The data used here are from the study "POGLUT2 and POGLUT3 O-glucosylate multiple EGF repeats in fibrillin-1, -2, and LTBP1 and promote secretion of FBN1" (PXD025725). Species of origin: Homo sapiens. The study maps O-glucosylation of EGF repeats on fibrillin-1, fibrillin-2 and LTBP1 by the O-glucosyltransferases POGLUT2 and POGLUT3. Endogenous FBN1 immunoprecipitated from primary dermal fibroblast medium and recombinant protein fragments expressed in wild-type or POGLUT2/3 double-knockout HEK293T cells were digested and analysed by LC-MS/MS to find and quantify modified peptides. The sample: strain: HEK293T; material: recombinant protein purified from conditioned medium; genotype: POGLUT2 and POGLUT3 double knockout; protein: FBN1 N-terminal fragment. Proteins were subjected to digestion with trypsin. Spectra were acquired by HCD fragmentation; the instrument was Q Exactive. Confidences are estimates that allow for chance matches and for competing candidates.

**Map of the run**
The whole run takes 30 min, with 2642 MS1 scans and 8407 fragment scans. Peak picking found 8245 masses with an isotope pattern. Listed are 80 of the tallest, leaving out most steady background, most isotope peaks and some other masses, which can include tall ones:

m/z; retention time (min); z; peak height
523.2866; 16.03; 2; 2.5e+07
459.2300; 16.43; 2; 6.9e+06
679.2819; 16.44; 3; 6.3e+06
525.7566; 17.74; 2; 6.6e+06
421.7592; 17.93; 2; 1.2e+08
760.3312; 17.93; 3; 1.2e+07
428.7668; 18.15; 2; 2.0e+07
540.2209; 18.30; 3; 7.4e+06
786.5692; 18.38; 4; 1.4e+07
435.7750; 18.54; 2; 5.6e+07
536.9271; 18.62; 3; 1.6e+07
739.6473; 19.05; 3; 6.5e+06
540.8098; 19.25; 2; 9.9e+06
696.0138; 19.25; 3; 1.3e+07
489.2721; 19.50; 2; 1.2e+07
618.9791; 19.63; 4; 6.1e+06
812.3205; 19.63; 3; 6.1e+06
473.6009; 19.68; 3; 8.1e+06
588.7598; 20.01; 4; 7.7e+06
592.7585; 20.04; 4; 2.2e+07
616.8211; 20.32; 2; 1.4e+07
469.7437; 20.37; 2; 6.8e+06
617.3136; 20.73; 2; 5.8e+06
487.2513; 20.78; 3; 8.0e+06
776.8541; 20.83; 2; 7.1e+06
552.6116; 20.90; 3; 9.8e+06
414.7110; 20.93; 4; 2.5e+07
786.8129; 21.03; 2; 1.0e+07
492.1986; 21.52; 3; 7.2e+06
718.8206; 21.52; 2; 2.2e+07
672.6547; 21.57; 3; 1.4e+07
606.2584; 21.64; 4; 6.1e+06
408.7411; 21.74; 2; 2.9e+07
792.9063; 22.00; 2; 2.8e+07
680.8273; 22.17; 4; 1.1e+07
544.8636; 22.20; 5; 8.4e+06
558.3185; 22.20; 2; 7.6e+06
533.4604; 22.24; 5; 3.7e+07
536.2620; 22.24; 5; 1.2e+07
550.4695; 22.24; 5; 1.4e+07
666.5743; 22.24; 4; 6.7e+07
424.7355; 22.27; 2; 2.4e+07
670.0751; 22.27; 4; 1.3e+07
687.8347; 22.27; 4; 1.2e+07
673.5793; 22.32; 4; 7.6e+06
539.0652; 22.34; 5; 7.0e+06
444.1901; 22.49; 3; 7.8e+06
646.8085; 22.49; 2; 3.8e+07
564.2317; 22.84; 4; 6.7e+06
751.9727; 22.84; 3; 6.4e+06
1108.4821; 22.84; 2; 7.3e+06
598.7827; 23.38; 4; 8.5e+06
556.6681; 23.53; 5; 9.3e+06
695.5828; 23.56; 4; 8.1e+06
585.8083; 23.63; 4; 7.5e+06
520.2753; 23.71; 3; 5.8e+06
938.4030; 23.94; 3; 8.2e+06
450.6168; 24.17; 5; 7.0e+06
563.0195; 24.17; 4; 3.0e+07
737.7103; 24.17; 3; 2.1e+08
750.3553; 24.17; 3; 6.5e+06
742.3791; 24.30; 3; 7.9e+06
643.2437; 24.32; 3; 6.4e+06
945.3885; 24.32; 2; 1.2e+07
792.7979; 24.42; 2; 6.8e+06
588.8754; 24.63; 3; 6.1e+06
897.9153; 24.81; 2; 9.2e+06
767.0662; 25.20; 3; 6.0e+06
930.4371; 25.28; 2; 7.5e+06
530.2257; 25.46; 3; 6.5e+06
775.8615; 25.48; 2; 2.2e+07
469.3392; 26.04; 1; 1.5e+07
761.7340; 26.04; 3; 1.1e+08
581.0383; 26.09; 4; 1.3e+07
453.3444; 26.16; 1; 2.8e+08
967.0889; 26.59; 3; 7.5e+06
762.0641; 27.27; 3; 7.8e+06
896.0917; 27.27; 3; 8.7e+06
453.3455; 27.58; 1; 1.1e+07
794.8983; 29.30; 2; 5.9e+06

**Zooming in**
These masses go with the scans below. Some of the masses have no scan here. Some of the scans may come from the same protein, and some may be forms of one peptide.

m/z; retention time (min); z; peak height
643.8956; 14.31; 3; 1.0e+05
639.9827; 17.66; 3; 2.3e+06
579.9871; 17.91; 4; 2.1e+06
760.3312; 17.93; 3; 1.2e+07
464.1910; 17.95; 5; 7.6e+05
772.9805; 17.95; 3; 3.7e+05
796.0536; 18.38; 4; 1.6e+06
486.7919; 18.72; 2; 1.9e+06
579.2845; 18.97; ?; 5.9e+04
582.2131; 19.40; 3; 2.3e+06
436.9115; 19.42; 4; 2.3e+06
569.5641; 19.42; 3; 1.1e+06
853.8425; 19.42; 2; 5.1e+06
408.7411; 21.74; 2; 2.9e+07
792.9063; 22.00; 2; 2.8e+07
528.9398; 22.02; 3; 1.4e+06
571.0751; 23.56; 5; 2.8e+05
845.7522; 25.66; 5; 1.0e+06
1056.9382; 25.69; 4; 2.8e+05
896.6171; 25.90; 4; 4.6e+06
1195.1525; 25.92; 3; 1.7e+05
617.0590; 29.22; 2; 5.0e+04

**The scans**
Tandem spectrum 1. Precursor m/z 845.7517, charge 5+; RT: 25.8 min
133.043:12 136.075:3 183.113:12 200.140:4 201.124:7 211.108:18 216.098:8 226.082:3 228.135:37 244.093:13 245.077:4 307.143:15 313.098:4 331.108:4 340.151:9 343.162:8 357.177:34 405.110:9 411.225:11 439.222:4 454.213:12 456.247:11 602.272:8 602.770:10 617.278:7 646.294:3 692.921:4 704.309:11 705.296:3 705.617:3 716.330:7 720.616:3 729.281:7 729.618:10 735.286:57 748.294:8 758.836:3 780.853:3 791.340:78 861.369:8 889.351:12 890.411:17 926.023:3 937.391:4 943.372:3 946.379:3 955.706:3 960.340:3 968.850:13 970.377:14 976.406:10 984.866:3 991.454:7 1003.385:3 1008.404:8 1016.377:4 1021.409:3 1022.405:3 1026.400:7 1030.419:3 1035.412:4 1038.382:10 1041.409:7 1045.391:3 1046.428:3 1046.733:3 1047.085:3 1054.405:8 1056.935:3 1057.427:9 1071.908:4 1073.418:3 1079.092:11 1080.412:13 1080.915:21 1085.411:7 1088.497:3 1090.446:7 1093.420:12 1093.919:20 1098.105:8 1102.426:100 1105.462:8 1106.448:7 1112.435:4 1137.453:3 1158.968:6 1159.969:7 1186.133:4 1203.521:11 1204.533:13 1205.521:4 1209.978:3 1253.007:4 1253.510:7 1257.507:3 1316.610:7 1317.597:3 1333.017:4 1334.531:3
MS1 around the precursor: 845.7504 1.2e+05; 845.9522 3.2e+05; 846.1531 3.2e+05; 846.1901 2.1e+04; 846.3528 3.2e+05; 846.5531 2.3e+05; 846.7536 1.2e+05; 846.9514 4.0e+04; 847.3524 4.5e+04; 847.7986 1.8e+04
Annotated peaks: 133.043 -> Imm-C(cam); 136.075 -> Imm-Y; 183.113 -> TV-H2O internal; 200.140 -> a2; 201.124 -> TV internal; 211.108 -> b2-NH3; 216.098 -> SQ internal; 226.082 -> NE-H2O internal; 228.135 -> b2; 244.093 -> NE internal; 245.077 -> ED internal; 307.143 -> y2; 340.151 -> b3-NH3; 343.162 -> NEV internal; 357.177 -> b3; 405.110 -> C[Carbamidomethyl]ED internal; 439.222 -> b4-NH3; 454.213 -> y3; 456.247 -> b4; 602.272 -> b10^2+; 602.770 -> b10^2+ M+1; 617.278 -> y4; 704.309 -> y5; 716.330 -> b12^2+; 780.853 -> b13^2+; 791.340 -> y6; 890.411 -> y7; 946.379 -> b16-NH3^2+; 960.340 -> y16-NH3^2+; 968.850 -> y16^2+; 991.454 -> y8; 1016.377 -> y17-H2O^2+; 1045.391 -> y18-NH3^2+; 1056.935 -> p^4+; 1088.497 -> b9; 1093.420 -> y19-H2O^2+; 1093.919 -> y19-NH3^2+; 1102.426 -> y19^2+; 1158.968 -> y20^2+; 1203.521 -> b10; 1204.533 -> b10 M+1; 1253.007 -> y22^2+; 1253.510 -> y22^2+ M+1; 1316.610 -> b11; 1333.017 -> y23^2+
Top candidate: LNEVSQKC[Carbamidomethyl]EDIDEC[Carbamidomethyl]STIPGIC[Carbamidomethyl]EGGEC[Carbamidomethyl]TNTVSSYFC[Carbamidomethyl]K + a potassium ion in place of a proton (+37.956 Da) (site open)
Certainty: 0.90

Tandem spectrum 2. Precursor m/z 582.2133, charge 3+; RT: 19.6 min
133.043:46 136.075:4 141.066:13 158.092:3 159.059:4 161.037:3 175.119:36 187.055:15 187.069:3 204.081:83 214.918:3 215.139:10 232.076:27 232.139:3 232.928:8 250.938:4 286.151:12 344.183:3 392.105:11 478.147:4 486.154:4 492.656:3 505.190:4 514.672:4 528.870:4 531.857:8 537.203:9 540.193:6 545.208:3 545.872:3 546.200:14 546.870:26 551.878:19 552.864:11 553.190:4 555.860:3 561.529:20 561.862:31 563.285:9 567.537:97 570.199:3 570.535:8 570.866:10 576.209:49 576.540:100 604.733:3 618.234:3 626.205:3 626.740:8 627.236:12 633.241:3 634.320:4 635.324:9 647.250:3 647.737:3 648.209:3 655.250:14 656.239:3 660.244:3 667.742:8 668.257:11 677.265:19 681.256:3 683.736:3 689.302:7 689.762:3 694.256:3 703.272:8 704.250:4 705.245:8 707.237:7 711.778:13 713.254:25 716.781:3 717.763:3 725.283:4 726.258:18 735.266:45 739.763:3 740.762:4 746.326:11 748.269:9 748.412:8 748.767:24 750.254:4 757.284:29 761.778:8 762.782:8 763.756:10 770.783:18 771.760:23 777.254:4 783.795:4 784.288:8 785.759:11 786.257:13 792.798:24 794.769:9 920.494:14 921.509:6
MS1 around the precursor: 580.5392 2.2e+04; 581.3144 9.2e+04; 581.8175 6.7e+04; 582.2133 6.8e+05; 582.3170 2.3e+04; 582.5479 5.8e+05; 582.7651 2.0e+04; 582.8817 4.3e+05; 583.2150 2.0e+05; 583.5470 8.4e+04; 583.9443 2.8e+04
Annotated peaks: nothing assigned
Top candidate: no confident match

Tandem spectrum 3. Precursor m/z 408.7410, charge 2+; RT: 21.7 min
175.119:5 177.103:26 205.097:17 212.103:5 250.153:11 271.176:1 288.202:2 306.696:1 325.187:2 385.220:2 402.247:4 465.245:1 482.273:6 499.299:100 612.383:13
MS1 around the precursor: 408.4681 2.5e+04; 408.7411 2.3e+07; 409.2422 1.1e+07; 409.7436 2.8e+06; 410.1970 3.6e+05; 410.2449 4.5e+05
Annotated peaks: 175.119 -> y1; 177.103 -> a2; 205.097 -> b2; 212.103 -> PN internal; 250.153 -> y4^2+; 271.176 -> y2-NH3; 288.202 -> y2; 306.696 -> y5^2+; 325.187 -> IPN internal; 385.220 -> y3-NH3; 402.247 -> y3; 482.273 -> y4-NH3; 499.299 -> y4; 612.383 -> y5
Top candidate: GFIPNIR
Certainty: 0.99

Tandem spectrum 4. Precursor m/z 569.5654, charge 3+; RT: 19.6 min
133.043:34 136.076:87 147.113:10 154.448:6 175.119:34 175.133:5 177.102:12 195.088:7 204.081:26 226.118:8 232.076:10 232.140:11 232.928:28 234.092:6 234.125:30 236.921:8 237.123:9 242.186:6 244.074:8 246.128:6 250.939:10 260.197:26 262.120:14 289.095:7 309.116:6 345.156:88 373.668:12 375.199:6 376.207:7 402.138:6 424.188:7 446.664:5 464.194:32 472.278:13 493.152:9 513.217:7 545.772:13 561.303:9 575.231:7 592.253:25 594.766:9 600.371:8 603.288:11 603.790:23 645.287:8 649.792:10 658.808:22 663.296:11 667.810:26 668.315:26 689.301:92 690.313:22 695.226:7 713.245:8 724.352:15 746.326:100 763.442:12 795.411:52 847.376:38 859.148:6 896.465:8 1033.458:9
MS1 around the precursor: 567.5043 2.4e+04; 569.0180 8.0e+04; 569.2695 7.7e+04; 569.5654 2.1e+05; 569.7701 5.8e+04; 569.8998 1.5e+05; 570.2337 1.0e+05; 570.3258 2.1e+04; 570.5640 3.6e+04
Annotated peaks: 133.043 -> a1; 136.076 -> Imm-Y; 175.119 -> y1; 204.081 -> a2; 226.118 -> PQ internal; 232.076 -> b2; 289.095 -> QC[Carbamidomethyl] internal; 345.156 -> y5^2+; 373.668 -> y6^2+; 424.188 -> y7^2+; 464.194 -> y3; 493.152 -> b4; 575.231 -> y4-NH3; 592.253 -> y4; 689.301 -> y5; 695.226 -> b6-H2O; 713.245 -> b6; 746.326 -> y6; 847.376 -> y7; 1033.458 -> y9-H2O
Top candidate: C[Carbamidomethyl]AC[Carbamidomethyl]TYGFTGPQC[Carbamidomethyl]ER
Certainty: 0.99

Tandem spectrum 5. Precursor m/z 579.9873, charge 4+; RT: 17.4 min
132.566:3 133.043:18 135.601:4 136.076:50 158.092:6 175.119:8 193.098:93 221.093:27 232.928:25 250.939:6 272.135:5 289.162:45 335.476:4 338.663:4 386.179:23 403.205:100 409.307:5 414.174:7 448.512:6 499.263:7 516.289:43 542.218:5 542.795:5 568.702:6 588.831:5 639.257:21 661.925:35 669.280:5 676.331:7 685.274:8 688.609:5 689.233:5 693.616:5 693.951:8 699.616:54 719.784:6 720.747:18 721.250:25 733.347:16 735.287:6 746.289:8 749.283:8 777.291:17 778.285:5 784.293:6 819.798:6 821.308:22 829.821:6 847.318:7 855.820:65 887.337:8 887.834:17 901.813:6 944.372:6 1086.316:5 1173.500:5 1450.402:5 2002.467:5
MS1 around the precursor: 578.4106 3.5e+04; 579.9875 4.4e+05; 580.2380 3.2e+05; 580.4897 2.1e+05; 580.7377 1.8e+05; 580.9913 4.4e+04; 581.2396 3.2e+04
Annotated peaks: 133.043 -> Imm-C(cam); 136.076 -> Imm-Y; 158.092 -> y1-NH3; 175.119 -> y1; 193.098 -> a2; 221.093 -> b2; 272.135 -> y3-NH3; 289.162 -> y3; 338.663 -> y6^2+; 386.179 -> y4-NH3; 403.205 -> y4; 499.263 -> y5-NH3; 516.289 -> y5; 661.925 -> y18^3+; 699.616 -> y19^3+; 733.347 -> y7; 749.283 -> b13^2+; 784.293 -> b14-NH3^2+; 821.308 -> b15^2+
Top candidate: GYIGTHC[Carbamidomethyl]GQPVC[Carbamidomethyl]ESGC[Carbamidomethyl]LNGGR, carrying a calcium ion in place of two protons (+37.947 Da) at an undetermined site
Certainty: 0.40

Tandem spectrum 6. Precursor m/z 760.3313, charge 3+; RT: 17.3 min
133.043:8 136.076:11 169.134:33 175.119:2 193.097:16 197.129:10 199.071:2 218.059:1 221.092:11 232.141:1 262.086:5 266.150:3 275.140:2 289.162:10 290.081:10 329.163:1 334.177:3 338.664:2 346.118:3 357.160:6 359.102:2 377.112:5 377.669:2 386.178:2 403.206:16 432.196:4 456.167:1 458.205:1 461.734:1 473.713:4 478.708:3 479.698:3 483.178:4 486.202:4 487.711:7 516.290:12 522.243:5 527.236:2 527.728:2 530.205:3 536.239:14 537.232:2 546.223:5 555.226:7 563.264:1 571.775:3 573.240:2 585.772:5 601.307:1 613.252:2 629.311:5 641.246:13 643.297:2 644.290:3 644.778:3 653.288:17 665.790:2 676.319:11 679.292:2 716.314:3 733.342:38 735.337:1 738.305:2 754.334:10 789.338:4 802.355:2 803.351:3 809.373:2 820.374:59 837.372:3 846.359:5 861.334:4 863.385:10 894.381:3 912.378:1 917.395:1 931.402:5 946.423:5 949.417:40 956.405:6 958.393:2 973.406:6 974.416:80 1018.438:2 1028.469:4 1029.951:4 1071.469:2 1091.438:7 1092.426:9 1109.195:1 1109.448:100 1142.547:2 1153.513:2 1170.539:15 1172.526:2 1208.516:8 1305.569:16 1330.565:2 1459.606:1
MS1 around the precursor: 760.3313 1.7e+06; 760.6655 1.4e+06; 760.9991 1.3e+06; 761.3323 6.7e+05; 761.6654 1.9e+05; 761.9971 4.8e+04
Annotated peaks: 133.043 -> Imm-C(cam); 136.076 -> Imm-Y; 169.134 -> PV-CO internal; 175.119 -> y1; 193.097 -> a2; 197.129 -> PV internal; 218.059 -> C[Carbamidomethyl]G internal; 221.092 -> b2; 232.141 -> y2; 262.086 -> C[Carbamidomethyl]E-CO internal; 289.162 -> y3; 290.081 -> C[Carbamidomethyl]E internal; 334.177 -> b3; 338.664 -> y6^2+; 346.118 -> C[Carbamidomethyl]GQ internal; 357.160 -> PVC[Carbamidomethyl] internal; 359.102 -> C[Carbamidomethyl]ES-H2O internal; 377.112 -> C[Carbamidomethyl]ES internal; 386.178 -> y4-NH3; 403.206 -> y4; 456.167 -> GTHC[Carbamidomethyl] internal; 478.708 -> b9-H2O^2+; 483.178 -> HC[Carbamidomethyl]GQ internal; 486.202 -> PVC[Carbamidomethyl]E internal; 487.711 -> b9^2+; 516.290 -> y5; 527.236 -> b10-H2O^2+; 527.728 -> b10-NH3^2+; 536.239 -> b10^2+; 546.223 -> y10-H2O^2+; 555.226 -> y10^2+; 585.772 -> b11^2+; 601.307 -> a6; 629.311 -> b6; 644.290 -> y12-H2O^2+; 644.778 -> y12-NH3^2+; 653.288 -> y12^2+; 665.790 -> b12^2+; 676.319 -> y6; 716.314 -> y7-NH3; 733.342 -> y7; 754.334 -> p-H2O^3+; 789.338 -> b7; 803.351 -> y8-NH3; 820.374 -> y8; 846.359 -> b8; 894.381 -> y16^2+; 931.402 -> y9-H2O; 946.423 -> a9; 949.417 -> y9; 956.405 -> b9-H2O; 973.406 -> y18^2+; 974.416 -> b9; 1029.951 -> y19^2+; 1071.469 -> b10; 1091.438 -> y10-H2O; 1092.426 -> y10-NH3; 1109.448 -> y10; 1142.547 -> a11; 1153.513 -> b11-NH3; 1170.539 -> b11; 1208.516 -> y11; 1305.569 -> y12; 1330.565 -> b12; 1459.606 -> b13
Top candidate: GYIGTHC[Carbamidomethyl]GQPVC[Carbamidomethyl]ESGC[Carbamidomethyl]LNGGR
Certainty: 0.99

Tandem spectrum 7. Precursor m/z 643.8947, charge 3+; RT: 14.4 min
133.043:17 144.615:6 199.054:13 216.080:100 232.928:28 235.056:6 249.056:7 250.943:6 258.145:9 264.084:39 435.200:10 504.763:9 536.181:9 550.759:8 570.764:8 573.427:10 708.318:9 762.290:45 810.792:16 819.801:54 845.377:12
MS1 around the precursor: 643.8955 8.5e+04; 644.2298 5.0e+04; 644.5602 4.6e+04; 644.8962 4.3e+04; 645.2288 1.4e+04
Annotated peaks: 133.043 -> a1; 258.145 -> y2-NH3; 264.084 -> a2; 435.200 -> y3; 708.318 -> y5; 762.290 -> y13^2+; 810.792 -> y14-H2O^2+; 819.801 -> y14^2+; 845.377 -> y6
Top candidate: C[Carbamidomethyl]MN[Deamidated]GGSC[Carbamidomethyl]SDDHC[Carbamidomethyl]LC[Carbamidomethyl]QK
Certainty: 0.80

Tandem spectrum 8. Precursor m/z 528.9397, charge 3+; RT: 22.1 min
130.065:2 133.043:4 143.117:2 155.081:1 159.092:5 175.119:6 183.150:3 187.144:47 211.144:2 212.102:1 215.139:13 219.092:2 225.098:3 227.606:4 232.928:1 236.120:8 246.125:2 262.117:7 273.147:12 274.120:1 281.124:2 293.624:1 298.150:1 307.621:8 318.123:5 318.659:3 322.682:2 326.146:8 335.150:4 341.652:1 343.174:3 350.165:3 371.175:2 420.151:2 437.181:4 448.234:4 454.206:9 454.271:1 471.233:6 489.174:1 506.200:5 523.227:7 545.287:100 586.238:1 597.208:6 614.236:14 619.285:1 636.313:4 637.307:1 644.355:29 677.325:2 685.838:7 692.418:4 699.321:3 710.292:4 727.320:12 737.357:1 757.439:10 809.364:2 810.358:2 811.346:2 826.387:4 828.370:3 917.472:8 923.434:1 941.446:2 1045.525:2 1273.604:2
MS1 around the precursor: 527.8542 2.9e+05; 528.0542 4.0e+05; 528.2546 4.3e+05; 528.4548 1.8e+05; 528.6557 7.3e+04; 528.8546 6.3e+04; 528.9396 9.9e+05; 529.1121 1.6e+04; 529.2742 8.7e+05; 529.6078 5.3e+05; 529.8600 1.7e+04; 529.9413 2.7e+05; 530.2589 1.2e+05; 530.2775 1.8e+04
Annotated peaks: 133.043 -> Imm-C(cam); 155.081 -> PG internal; 175.119 -> y1; 183.150 -> LP-CO internal; 187.144 -> a2; 211.144 -> LP internal; 212.102 -> PGG internal; 215.139 -> b2; 246.125 -> C[Carbamidomethyl]I-CO internal; 273.147 -> y4^2+; 274.120 -> C[Carbamidomethyl]I internal; 318.123 -> y2-NH3; 322.682 -> y5^2+; 326.146 -> PGGN internal; 335.150 -> y2; 371.175 -> PIC[Carbamidomethyl] internal; 448.234 -> y3; 454.206 -> PGGNQ internal; 545.287 -> y4; 614.236 -> PGGNQC[Carbamidomethyl] internal; 637.307 -> y11^2+; 644.355 -> y5; 677.325 -> y12-NH3^2+; 685.838 -> y12^2+; 757.439 -> y6; 810.358 -> b8-H2O; 811.346 -> b8-NH3; 828.370 -> b8; 917.472 -> y7; 923.434 -> b9-H2O; 941.446 -> b9; 1045.525 -> y8; 1273.604 -> y11
Top candidate: TLPGGNQC[Carbamidomethyl]IVPIC[Carbamidomethyl]R
Certainty: 0.99

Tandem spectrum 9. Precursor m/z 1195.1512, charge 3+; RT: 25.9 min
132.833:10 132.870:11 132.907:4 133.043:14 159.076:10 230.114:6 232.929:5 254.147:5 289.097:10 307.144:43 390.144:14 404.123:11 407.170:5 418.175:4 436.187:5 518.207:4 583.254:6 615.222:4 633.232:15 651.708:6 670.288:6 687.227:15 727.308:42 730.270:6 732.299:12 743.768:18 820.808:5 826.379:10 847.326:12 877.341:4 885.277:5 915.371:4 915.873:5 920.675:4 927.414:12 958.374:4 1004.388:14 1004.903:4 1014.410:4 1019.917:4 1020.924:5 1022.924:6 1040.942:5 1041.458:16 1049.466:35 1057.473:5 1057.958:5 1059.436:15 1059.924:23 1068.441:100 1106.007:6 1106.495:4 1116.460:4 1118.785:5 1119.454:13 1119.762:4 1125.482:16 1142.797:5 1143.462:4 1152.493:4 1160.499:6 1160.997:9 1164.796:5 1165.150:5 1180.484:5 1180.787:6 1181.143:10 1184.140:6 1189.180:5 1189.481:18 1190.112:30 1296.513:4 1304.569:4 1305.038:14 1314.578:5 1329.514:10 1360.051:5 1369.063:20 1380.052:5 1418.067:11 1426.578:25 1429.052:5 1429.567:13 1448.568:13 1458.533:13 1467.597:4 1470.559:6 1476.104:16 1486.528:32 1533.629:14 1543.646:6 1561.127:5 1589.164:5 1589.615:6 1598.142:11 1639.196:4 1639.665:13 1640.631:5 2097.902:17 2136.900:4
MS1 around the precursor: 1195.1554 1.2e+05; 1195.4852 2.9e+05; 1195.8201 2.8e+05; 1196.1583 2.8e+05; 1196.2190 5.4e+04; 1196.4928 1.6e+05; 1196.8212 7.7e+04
Annotated peaks: 133.043 -> Imm-C(cam); 159.076 -> b2; 230.114 -> b3; 289.097 -> C[Carbamidomethyl]Q internal; 307.144 -> y2; 390.144 -> b4; 404.123 -> C[Carbamidomethyl]QD internal; 418.175 -> y3-H2O; 436.187 -> y3; 518.207 -> b5; 583.254 -> y4; 615.222 -> b6-H2O; 633.232 -> b6; 670.288 -> y5; 727.308 -> y6; 732.299 -> b7; 826.379 -> y7; 847.326 -> b8; 915.873 -> y16^2+; 927.414 -> y8; 1040.942 -> y19-NH3^2+; 1041.458 -> y9; 1049.466 -> y19^2+; 1106.007 -> y20^2+; 1118.785 -> y29^3+; 1189.481 -> p-NH3^3+; 1314.578 -> y11; 1360.051 -> y24-H2O^2+; 1369.063 -> y24^2+; 1418.067 -> y25-NH3^2+; 1426.578 -> y25^2+; 1458.533 -> a13; 1467.597 -> y26-NH3^2+; 1476.104 -> y26^2+; 1486.528 -> b13; 1533.629 -> y27^2+; 2097.902 -> y19
Top candidate: TGAC[Carbamidomethyl]QDVDEC[Carbamidomethyl]QAIPGLC[Carbamidomethyl]QGGNC[Carbamidomethyl]INTVGSFEC[Carbamidomethyl]K, carrying a calcium ion in place of two protons (+37.947 Da) at an undetermined site
Certainty: 0.90

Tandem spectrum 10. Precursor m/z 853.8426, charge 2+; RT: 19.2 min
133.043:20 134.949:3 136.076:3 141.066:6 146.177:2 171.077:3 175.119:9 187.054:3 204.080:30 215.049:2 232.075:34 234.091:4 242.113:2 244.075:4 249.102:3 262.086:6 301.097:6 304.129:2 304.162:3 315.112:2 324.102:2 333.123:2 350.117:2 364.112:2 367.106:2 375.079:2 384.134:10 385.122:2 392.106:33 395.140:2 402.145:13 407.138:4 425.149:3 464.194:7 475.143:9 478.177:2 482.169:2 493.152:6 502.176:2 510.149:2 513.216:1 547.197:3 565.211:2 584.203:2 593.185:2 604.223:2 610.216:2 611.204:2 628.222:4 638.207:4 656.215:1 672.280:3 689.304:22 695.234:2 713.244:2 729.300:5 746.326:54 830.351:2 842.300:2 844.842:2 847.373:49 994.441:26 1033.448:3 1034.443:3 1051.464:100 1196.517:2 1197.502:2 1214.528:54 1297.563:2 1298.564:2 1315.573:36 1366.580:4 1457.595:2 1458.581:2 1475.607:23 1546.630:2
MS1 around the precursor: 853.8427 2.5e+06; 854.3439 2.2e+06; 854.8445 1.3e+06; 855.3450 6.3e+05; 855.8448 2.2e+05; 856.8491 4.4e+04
Same neutral mass as scan 4, in a different charge state and at about the same time. Shared peaks include that scan's b2, b4, b6, y1, y3, y5, y6 and y7.
Annotated peaks: 133.043 -> a1; 136.076 -> Imm-Y; 175.119 -> y1; 204.080 -> a2; 232.075 -> b2; 234.091 -> C[Carbamidomethyl]T-CO internal; 244.075 -> C[Carbamidomethyl]T-H2O internal; 262.086 -> C[Carbamidomethyl]T internal; 304.162 -> y2; 315.112 -> AC[Carbamidomethyl]T-H2O internal; 333.123 -> AC[Carbamidomethyl]T internal; 364.112 -> a3; 392.106 -> b3; 407.138 -> C[Carbamidomethyl]TY-H2O internal; 425.149 -> C[Carbamidomethyl]TY internal; 464.194 -> y3; 475.143 -> b4-H2O; 482.169 -> C[Carbamidomethyl]TYG internal; 493.152 -> b4; 628.222 -> a5; 638.207 -> b5-H2O; 656.215 -> b5; 672.280 -> y5-NH3; 689.304 -> y5; 695.234 -> b6-H2O; 713.244 -> b6; 729.300 -> y6-NH3; 746.326 -> y6; 830.351 -> y7-NH3; 842.300 -> b7-H2O; 844.842 -> p-H2O^2+; 847.373 -> y7; 994.441 -> y8; 1033.448 -> y9-H2O; 1034.443 -> y9-NH3; 1051.464 -> y9; 1196.517 -> y10-H2O; 1197.502 -> y10-NH3; 1214.528 -> y10; 1297.563 -> y11-H2O; 1298.564 -> y11-H2O M+1; 1315.573 -> y11; 1457.595 -> y12-H2O; 1458.581 -> y12-NH3; 1475.607 -> y12; 1546.630 -> y13
Top candidate: C[Carbamidomethyl]AC[Carbamidomethyl]TYGFTGPQC[Carbamidomethyl]ER
Certainty: 0.99

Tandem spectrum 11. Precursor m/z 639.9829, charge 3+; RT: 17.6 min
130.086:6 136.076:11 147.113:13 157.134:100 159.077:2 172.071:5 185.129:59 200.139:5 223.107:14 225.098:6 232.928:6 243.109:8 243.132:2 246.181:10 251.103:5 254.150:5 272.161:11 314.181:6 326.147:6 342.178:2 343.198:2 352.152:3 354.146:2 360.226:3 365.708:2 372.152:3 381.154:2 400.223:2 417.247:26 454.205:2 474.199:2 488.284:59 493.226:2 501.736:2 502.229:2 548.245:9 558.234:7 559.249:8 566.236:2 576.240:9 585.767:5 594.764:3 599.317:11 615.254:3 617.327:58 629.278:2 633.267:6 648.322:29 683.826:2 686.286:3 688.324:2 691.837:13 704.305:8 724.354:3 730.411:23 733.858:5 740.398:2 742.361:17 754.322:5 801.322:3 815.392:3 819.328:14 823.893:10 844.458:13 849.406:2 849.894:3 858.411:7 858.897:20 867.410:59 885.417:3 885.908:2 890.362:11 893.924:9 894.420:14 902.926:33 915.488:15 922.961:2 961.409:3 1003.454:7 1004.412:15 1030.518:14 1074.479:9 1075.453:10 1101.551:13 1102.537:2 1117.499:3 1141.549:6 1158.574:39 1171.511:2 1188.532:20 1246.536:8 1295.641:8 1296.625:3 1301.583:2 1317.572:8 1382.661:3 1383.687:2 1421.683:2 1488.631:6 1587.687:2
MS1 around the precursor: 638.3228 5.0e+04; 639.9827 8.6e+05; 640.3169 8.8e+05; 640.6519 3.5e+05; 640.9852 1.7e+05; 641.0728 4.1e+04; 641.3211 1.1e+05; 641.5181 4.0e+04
Annotated peaks: 130.086 -> y1-NH3; 136.076 -> Imm-Y; 147.113 -> y1; 157.134 -> a2; 159.077 -> AS internal; 172.071 -> GN internal; 185.129 -> b2; 223.107 -> SY-CO internal; 225.098 -> SH internal; 243.109 -> AGN internal; 243.132 -> LE internal; 246.181 -> y2; 251.103 -> SY internal; 254.150 -> b3-H2O; 272.161 -> b3; 326.147 -> TSH internal; 342.178 -> AGNV internal; 343.198 -> y3-NH3; 352.152 -> SYT internal; 360.226 -> y3; 365.708 -> y7^2+; 372.152 -> ADAN internal; 381.154 -> HGAD internal; 400.223 -> y4-NH3; 417.247 -> y4; 488.284 -> y5; 493.226 -> b10-H2O^2+; 502.229 -> b10^2+; 585.767 -> b12-H2O^2+; 594.764 -> b12^2+; 599.317 -> y6-H2O; 617.327 -> y6; 648.322 -> y13^2+; 691.837 -> y14^2+; 730.411 -> y7; 742.361 -> y15^2+; 823.893 -> y16^2+; 844.458 -> y8; 858.411 -> y17-H2O^2+; 858.897 -> y17-NH3^2+; 867.410 -> y17^2+; 893.924 -> y18-H2O^2+; 894.420 -> y18-NH3^2+; 902.926 -> y18^2+; 915.488 -> y9; 1003.454 -> b10; 1030.518 -> y10; 1074.479 -> b11; 1101.551 -> y11; 1141.549 -> y12-NH3; 1158.574 -> y12; 1171.511 -> b12-NH3; 1188.532 -> b12; 1295.641 -> y13; 1382.661 -> y14
Top candidate: LASYTSHGADANLEAGNVK
Certainty: 0.99

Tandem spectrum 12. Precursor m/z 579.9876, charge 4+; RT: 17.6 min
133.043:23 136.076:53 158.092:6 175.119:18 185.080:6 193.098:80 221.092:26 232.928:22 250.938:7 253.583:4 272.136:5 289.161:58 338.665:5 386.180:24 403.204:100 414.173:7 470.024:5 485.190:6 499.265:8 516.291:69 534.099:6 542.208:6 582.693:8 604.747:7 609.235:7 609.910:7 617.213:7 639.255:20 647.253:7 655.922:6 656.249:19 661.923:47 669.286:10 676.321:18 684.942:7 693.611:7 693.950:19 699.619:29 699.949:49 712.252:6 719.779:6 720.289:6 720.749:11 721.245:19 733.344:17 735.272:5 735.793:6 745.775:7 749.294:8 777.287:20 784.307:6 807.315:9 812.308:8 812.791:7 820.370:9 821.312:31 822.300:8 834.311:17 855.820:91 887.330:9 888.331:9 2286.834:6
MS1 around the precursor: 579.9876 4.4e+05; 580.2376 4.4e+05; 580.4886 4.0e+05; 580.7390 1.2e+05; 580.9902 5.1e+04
Against scan 6, the neutral mass is about 37.95 Da heavier. The peaks in common include that scan's y1, y3, y4, y5, y6, y6^2+, y7 and y8.
Annotated peaks: 133.043 -> Imm-C(cam); 136.076 -> Imm-Y; 158.092 -> y1-NH3; 175.119 -> y1; 193.098 -> a2; 221.092 -> b2; 272.136 -> y3-NH3; 289.161 -> y3; 338.665 -> y6^2+; 386.180 -> y4-NH3; 403.204 -> y4; 499.265 -> y5-NH3; 516.291 -> y5; 609.235 -> y16^3+; 661.923 -> y18^3+; 676.321 -> y6; 699.619 -> y19^3+; 699.949 -> y19^3+ M+1; 733.344 -> y7; 749.294 -> b13^2+; 812.308 -> b15-H2O^2+; 812.791 -> b15-NH3^2+; 820.370 -> y8; 821.312 -> b15^2+
Top candidate: GYIGTHC[Carbamidomethyl]GQPVC[Carbamidomethyl]ESGC[Carbamidomethyl]LNGGR + a calcium ion in place of two protons (+37.947 Da) (site open)
Certainty: 0.90

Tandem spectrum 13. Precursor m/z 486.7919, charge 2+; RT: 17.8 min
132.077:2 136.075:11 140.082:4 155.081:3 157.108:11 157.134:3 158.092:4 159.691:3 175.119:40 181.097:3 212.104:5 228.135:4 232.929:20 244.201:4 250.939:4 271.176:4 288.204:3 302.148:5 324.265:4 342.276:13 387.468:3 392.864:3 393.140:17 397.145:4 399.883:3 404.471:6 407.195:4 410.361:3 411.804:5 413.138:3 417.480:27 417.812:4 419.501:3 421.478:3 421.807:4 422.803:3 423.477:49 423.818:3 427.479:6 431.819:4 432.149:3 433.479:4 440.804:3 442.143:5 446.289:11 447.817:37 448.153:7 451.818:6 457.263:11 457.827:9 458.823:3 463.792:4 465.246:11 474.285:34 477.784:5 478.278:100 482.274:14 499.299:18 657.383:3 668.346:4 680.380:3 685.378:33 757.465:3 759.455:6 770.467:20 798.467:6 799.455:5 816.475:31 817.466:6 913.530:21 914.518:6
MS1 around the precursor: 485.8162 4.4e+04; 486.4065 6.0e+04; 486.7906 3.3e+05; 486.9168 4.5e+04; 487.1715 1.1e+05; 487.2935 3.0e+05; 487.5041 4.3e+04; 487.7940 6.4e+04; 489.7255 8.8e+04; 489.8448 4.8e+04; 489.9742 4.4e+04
Compared with scan 3, this peptide measures about 156.10 Da heavier. Shared peaks include that scan's y1, y2 and y4.
Annotated peaks: 157.108 -> y1-H2O; 158.092 -> y1-NH3; 175.119 -> y1; 212.104 -> PN internal; 228.135 -> NI internal; 271.176 -> y2-NH3; 288.204 -> y2; 446.289 -> a4; 457.263 -> b4-NH3; 474.285 -> b4; 477.784 -> p-H2O^2+; 478.278 -> p-NH3^2+; 482.274 -> y4-NH3; 499.299 -> y4; 657.383 -> a6; 668.346 -> b6-NH3; 685.378 -> b6; 759.455 -> y6; 770.467 -> a7; 798.467 -> b7; 799.455 -> y7-NH3; 816.475 -> y7
Top candidate: RGFIPNIR
Certainty: 0.98

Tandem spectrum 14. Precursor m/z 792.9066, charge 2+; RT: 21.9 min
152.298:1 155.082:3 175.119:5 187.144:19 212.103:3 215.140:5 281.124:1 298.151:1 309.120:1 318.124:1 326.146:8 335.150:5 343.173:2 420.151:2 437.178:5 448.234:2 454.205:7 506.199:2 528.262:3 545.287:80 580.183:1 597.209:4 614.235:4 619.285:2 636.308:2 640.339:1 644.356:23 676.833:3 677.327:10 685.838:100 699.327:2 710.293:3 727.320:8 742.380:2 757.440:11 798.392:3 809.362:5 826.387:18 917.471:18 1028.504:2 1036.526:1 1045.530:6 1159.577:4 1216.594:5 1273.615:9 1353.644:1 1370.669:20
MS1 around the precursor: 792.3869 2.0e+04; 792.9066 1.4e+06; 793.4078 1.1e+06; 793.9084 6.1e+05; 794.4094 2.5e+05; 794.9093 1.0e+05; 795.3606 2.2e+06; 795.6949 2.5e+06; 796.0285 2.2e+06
The same neutral mass as scan 8, at another charge and at about the same time. The peaks in common include scan 8's y3, y4, y5, y6, y7, y8, y11 and y12^2+.
Annotated peaks: 155.082 -> PG internal; 175.119 -> y1; 187.144 -> a2; 212.103 -> PGG internal; 215.140 -> b2; 318.124 -> y2-NH3; 326.146 -> PGGN internal; 335.150 -> y2; 448.234 -> y3; 454.205 -> PGGNQ internal; 528.262 -> y4-NH3; 545.287 -> y4; 614.235 -> PGGNQC[Carbamidomethyl] internal; 644.356 -> y5; 677.327 -> y12-NH3^2+; 685.838 -> y12^2+; 742.380 -> y13^2+; 757.440 -> y6; 917.471 -> y7; 1028.504 -> y8-NH3; 1045.530 -> y8; 1159.577 -> y9; 1216.594 -> y10; 1273.615 -> y11; 1353.644 -> y12-NH3; 1370.669 -> y12
Top candidate: TLPGGNQC[Carbamidomethyl]IVPIC[Carbamidomethyl]R
Certainty: 0.99

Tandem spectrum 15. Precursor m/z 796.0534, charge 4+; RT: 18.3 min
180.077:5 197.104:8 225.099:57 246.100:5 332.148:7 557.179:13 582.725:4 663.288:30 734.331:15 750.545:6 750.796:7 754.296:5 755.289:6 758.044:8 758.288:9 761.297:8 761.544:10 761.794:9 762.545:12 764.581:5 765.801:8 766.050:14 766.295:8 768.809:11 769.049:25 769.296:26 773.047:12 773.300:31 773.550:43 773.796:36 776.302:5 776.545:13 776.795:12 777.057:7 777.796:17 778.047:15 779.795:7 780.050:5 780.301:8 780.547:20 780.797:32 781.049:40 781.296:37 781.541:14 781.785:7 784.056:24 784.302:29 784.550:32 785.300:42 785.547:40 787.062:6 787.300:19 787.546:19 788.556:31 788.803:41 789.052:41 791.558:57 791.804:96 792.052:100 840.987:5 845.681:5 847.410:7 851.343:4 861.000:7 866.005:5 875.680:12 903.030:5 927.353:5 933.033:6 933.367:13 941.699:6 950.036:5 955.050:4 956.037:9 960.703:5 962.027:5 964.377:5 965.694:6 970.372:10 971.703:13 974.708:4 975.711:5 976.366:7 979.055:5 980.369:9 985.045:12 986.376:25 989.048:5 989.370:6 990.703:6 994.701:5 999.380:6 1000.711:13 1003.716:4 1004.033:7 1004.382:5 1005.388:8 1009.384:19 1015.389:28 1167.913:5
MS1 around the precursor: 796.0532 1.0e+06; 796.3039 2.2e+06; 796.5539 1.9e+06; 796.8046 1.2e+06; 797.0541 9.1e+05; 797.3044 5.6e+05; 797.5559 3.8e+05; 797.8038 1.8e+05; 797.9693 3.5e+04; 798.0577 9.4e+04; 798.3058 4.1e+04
Annotated peaks: nothing assigned
Top candidate: unknown

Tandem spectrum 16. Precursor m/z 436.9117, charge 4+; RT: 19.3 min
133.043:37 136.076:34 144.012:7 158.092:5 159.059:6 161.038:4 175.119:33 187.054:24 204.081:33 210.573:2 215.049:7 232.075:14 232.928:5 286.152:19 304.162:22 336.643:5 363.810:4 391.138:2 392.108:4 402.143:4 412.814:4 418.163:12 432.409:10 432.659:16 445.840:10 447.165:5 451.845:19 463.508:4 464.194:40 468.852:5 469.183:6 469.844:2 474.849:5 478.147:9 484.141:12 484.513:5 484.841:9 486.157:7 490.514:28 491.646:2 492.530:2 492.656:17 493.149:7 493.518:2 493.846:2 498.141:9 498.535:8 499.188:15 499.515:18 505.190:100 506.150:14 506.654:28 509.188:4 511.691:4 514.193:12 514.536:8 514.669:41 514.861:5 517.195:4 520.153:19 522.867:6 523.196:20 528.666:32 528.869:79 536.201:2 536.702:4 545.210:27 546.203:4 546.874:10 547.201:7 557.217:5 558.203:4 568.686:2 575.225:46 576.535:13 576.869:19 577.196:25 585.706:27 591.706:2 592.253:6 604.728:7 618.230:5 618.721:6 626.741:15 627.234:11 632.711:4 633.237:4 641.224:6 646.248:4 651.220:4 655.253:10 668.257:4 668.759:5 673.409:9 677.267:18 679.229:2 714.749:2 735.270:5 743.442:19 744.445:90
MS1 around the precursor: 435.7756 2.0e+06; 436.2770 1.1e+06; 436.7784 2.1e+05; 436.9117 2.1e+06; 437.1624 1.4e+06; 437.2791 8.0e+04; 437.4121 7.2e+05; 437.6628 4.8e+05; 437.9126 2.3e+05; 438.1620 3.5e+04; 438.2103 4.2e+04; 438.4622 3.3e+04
Annotated peaks: nothing assigned
Top candidate: unassigned

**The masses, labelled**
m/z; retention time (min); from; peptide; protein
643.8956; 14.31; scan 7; C[Carbamidomethyl]MN[Deamidated]GGSC[Carbamidomethyl]SDDHC[Carbamidomethyl]LC[Carbamidomethyl]QK (uncertain); FBN1, if the peptide is right
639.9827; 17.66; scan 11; LASYTSHGADANLEAGNVK; FBN1
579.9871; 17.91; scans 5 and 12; GYIGTHC[Carbamidomethyl]GQPVC[Carbamidomethyl]ESGC[Carbamidomethyl]LNGGR with a calcium ion in place of two protons (+37.947 Da); the site is not settled; FBN1
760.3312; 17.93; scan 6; GYIGTHC[Carbamidomethyl]GQPVC[Carbamidomethyl]ESGC[Carbamidomethyl]LNGGR; FBN1
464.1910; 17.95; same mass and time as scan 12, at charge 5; GYIGTHC[Carbamidomethyl]GQPVC[Carbamidomethyl]ESGC[Carbamidomethyl]LNGGR with a calcium ion in place of two protons (+37.947 Da); the site is not settled; FBN1
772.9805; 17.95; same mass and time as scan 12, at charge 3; GYIGTHC[Carbamidomethyl]GQPVC[Carbamidomethyl]ESGC[Carbamidomethyl]LNGGR + a calcium ion in place of two protons (+37.947 Da) (site open); FBN1
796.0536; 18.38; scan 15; no label; -
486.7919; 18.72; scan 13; RGFIPNIR; FBN1 (or a close relative)
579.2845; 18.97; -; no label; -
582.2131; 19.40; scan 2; no label; -
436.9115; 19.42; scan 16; no label; -
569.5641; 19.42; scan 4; C[Carbamidomethyl]AC[Carbamidomethyl]TYGFTGPQC[Carbamidomethyl]ER; FBN1
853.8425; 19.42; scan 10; C[Carbamidomethyl]AC[Carbamidomethyl]TYGFTGPQC[Carbamidomethyl]ER; FBN1
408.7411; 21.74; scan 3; GFIPNIR; FBN1 (or a close relative)
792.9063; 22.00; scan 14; TLPGGNQC[Carbamidomethyl]IVPIC[Carbamidomethyl]R; FBN1 (or a close relative)
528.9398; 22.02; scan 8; TLPGGNQC[Carbamidomethyl]IVPIC[Carbamidomethyl]R; FBN1 (or a close relative)
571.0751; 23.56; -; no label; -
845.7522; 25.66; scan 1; LNEVSQKC[Carbamidomethyl]EDIDEC[Carbamidomethyl]STIPGIC[Carbamidomethyl]EGGEC[Carbamidomethyl]TNTVSSYFC[Carbamidomethyl]K with a potassium ion in place of a proton (+37.956 Da) (unlocalised); FBN1
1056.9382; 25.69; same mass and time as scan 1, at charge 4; LNEVSQKC[Carbamidomethyl]EDIDEC[Carbamidomethyl]STIPGIC[Carbamidomethyl]EGGEC[Carbamidomethyl]TNTVSSYFC[Carbamidomethyl]K and a potassium ion in place of a proton (+37.956 Da), position not fixed by the fragments; FBN1
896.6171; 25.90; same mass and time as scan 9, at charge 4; TGAC[Carbamidomethyl]QDVDEC[Carbamidomethyl]QAIPGLC[Carbamidomethyl]QGGNC[Carbamidomethyl]INTVGSFEC[Carbamidomethyl]K, carrying a calcium ion in place of two protons (+37.947 Da) at an undetermined site; FBN1
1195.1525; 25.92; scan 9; TGAC[Carbamidomethyl]QDVDEC[Carbamidomethyl]QAIPGLC[Carbamidomethyl]QGGNC[Carbamidomethyl]INTVGSFEC[Carbamidomethyl]K, carrying a calcium ion in place of two protons (+37.947 Da) at an undetermined site; FBN1
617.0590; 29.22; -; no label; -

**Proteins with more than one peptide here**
- Scans 1, 3, 4, 6, 8, 9, 10, 11, 12, 13 and 14: 8 peptides of Fibrillin-1 (FBN1, P35555). These scans cover residues 17-35, 73-86, 139-159, 166-179, 233-272 and 279-314 of its 2871 residues. 3 of the peptides could also come from a close relative. Scans 5 and 7 may belong here too.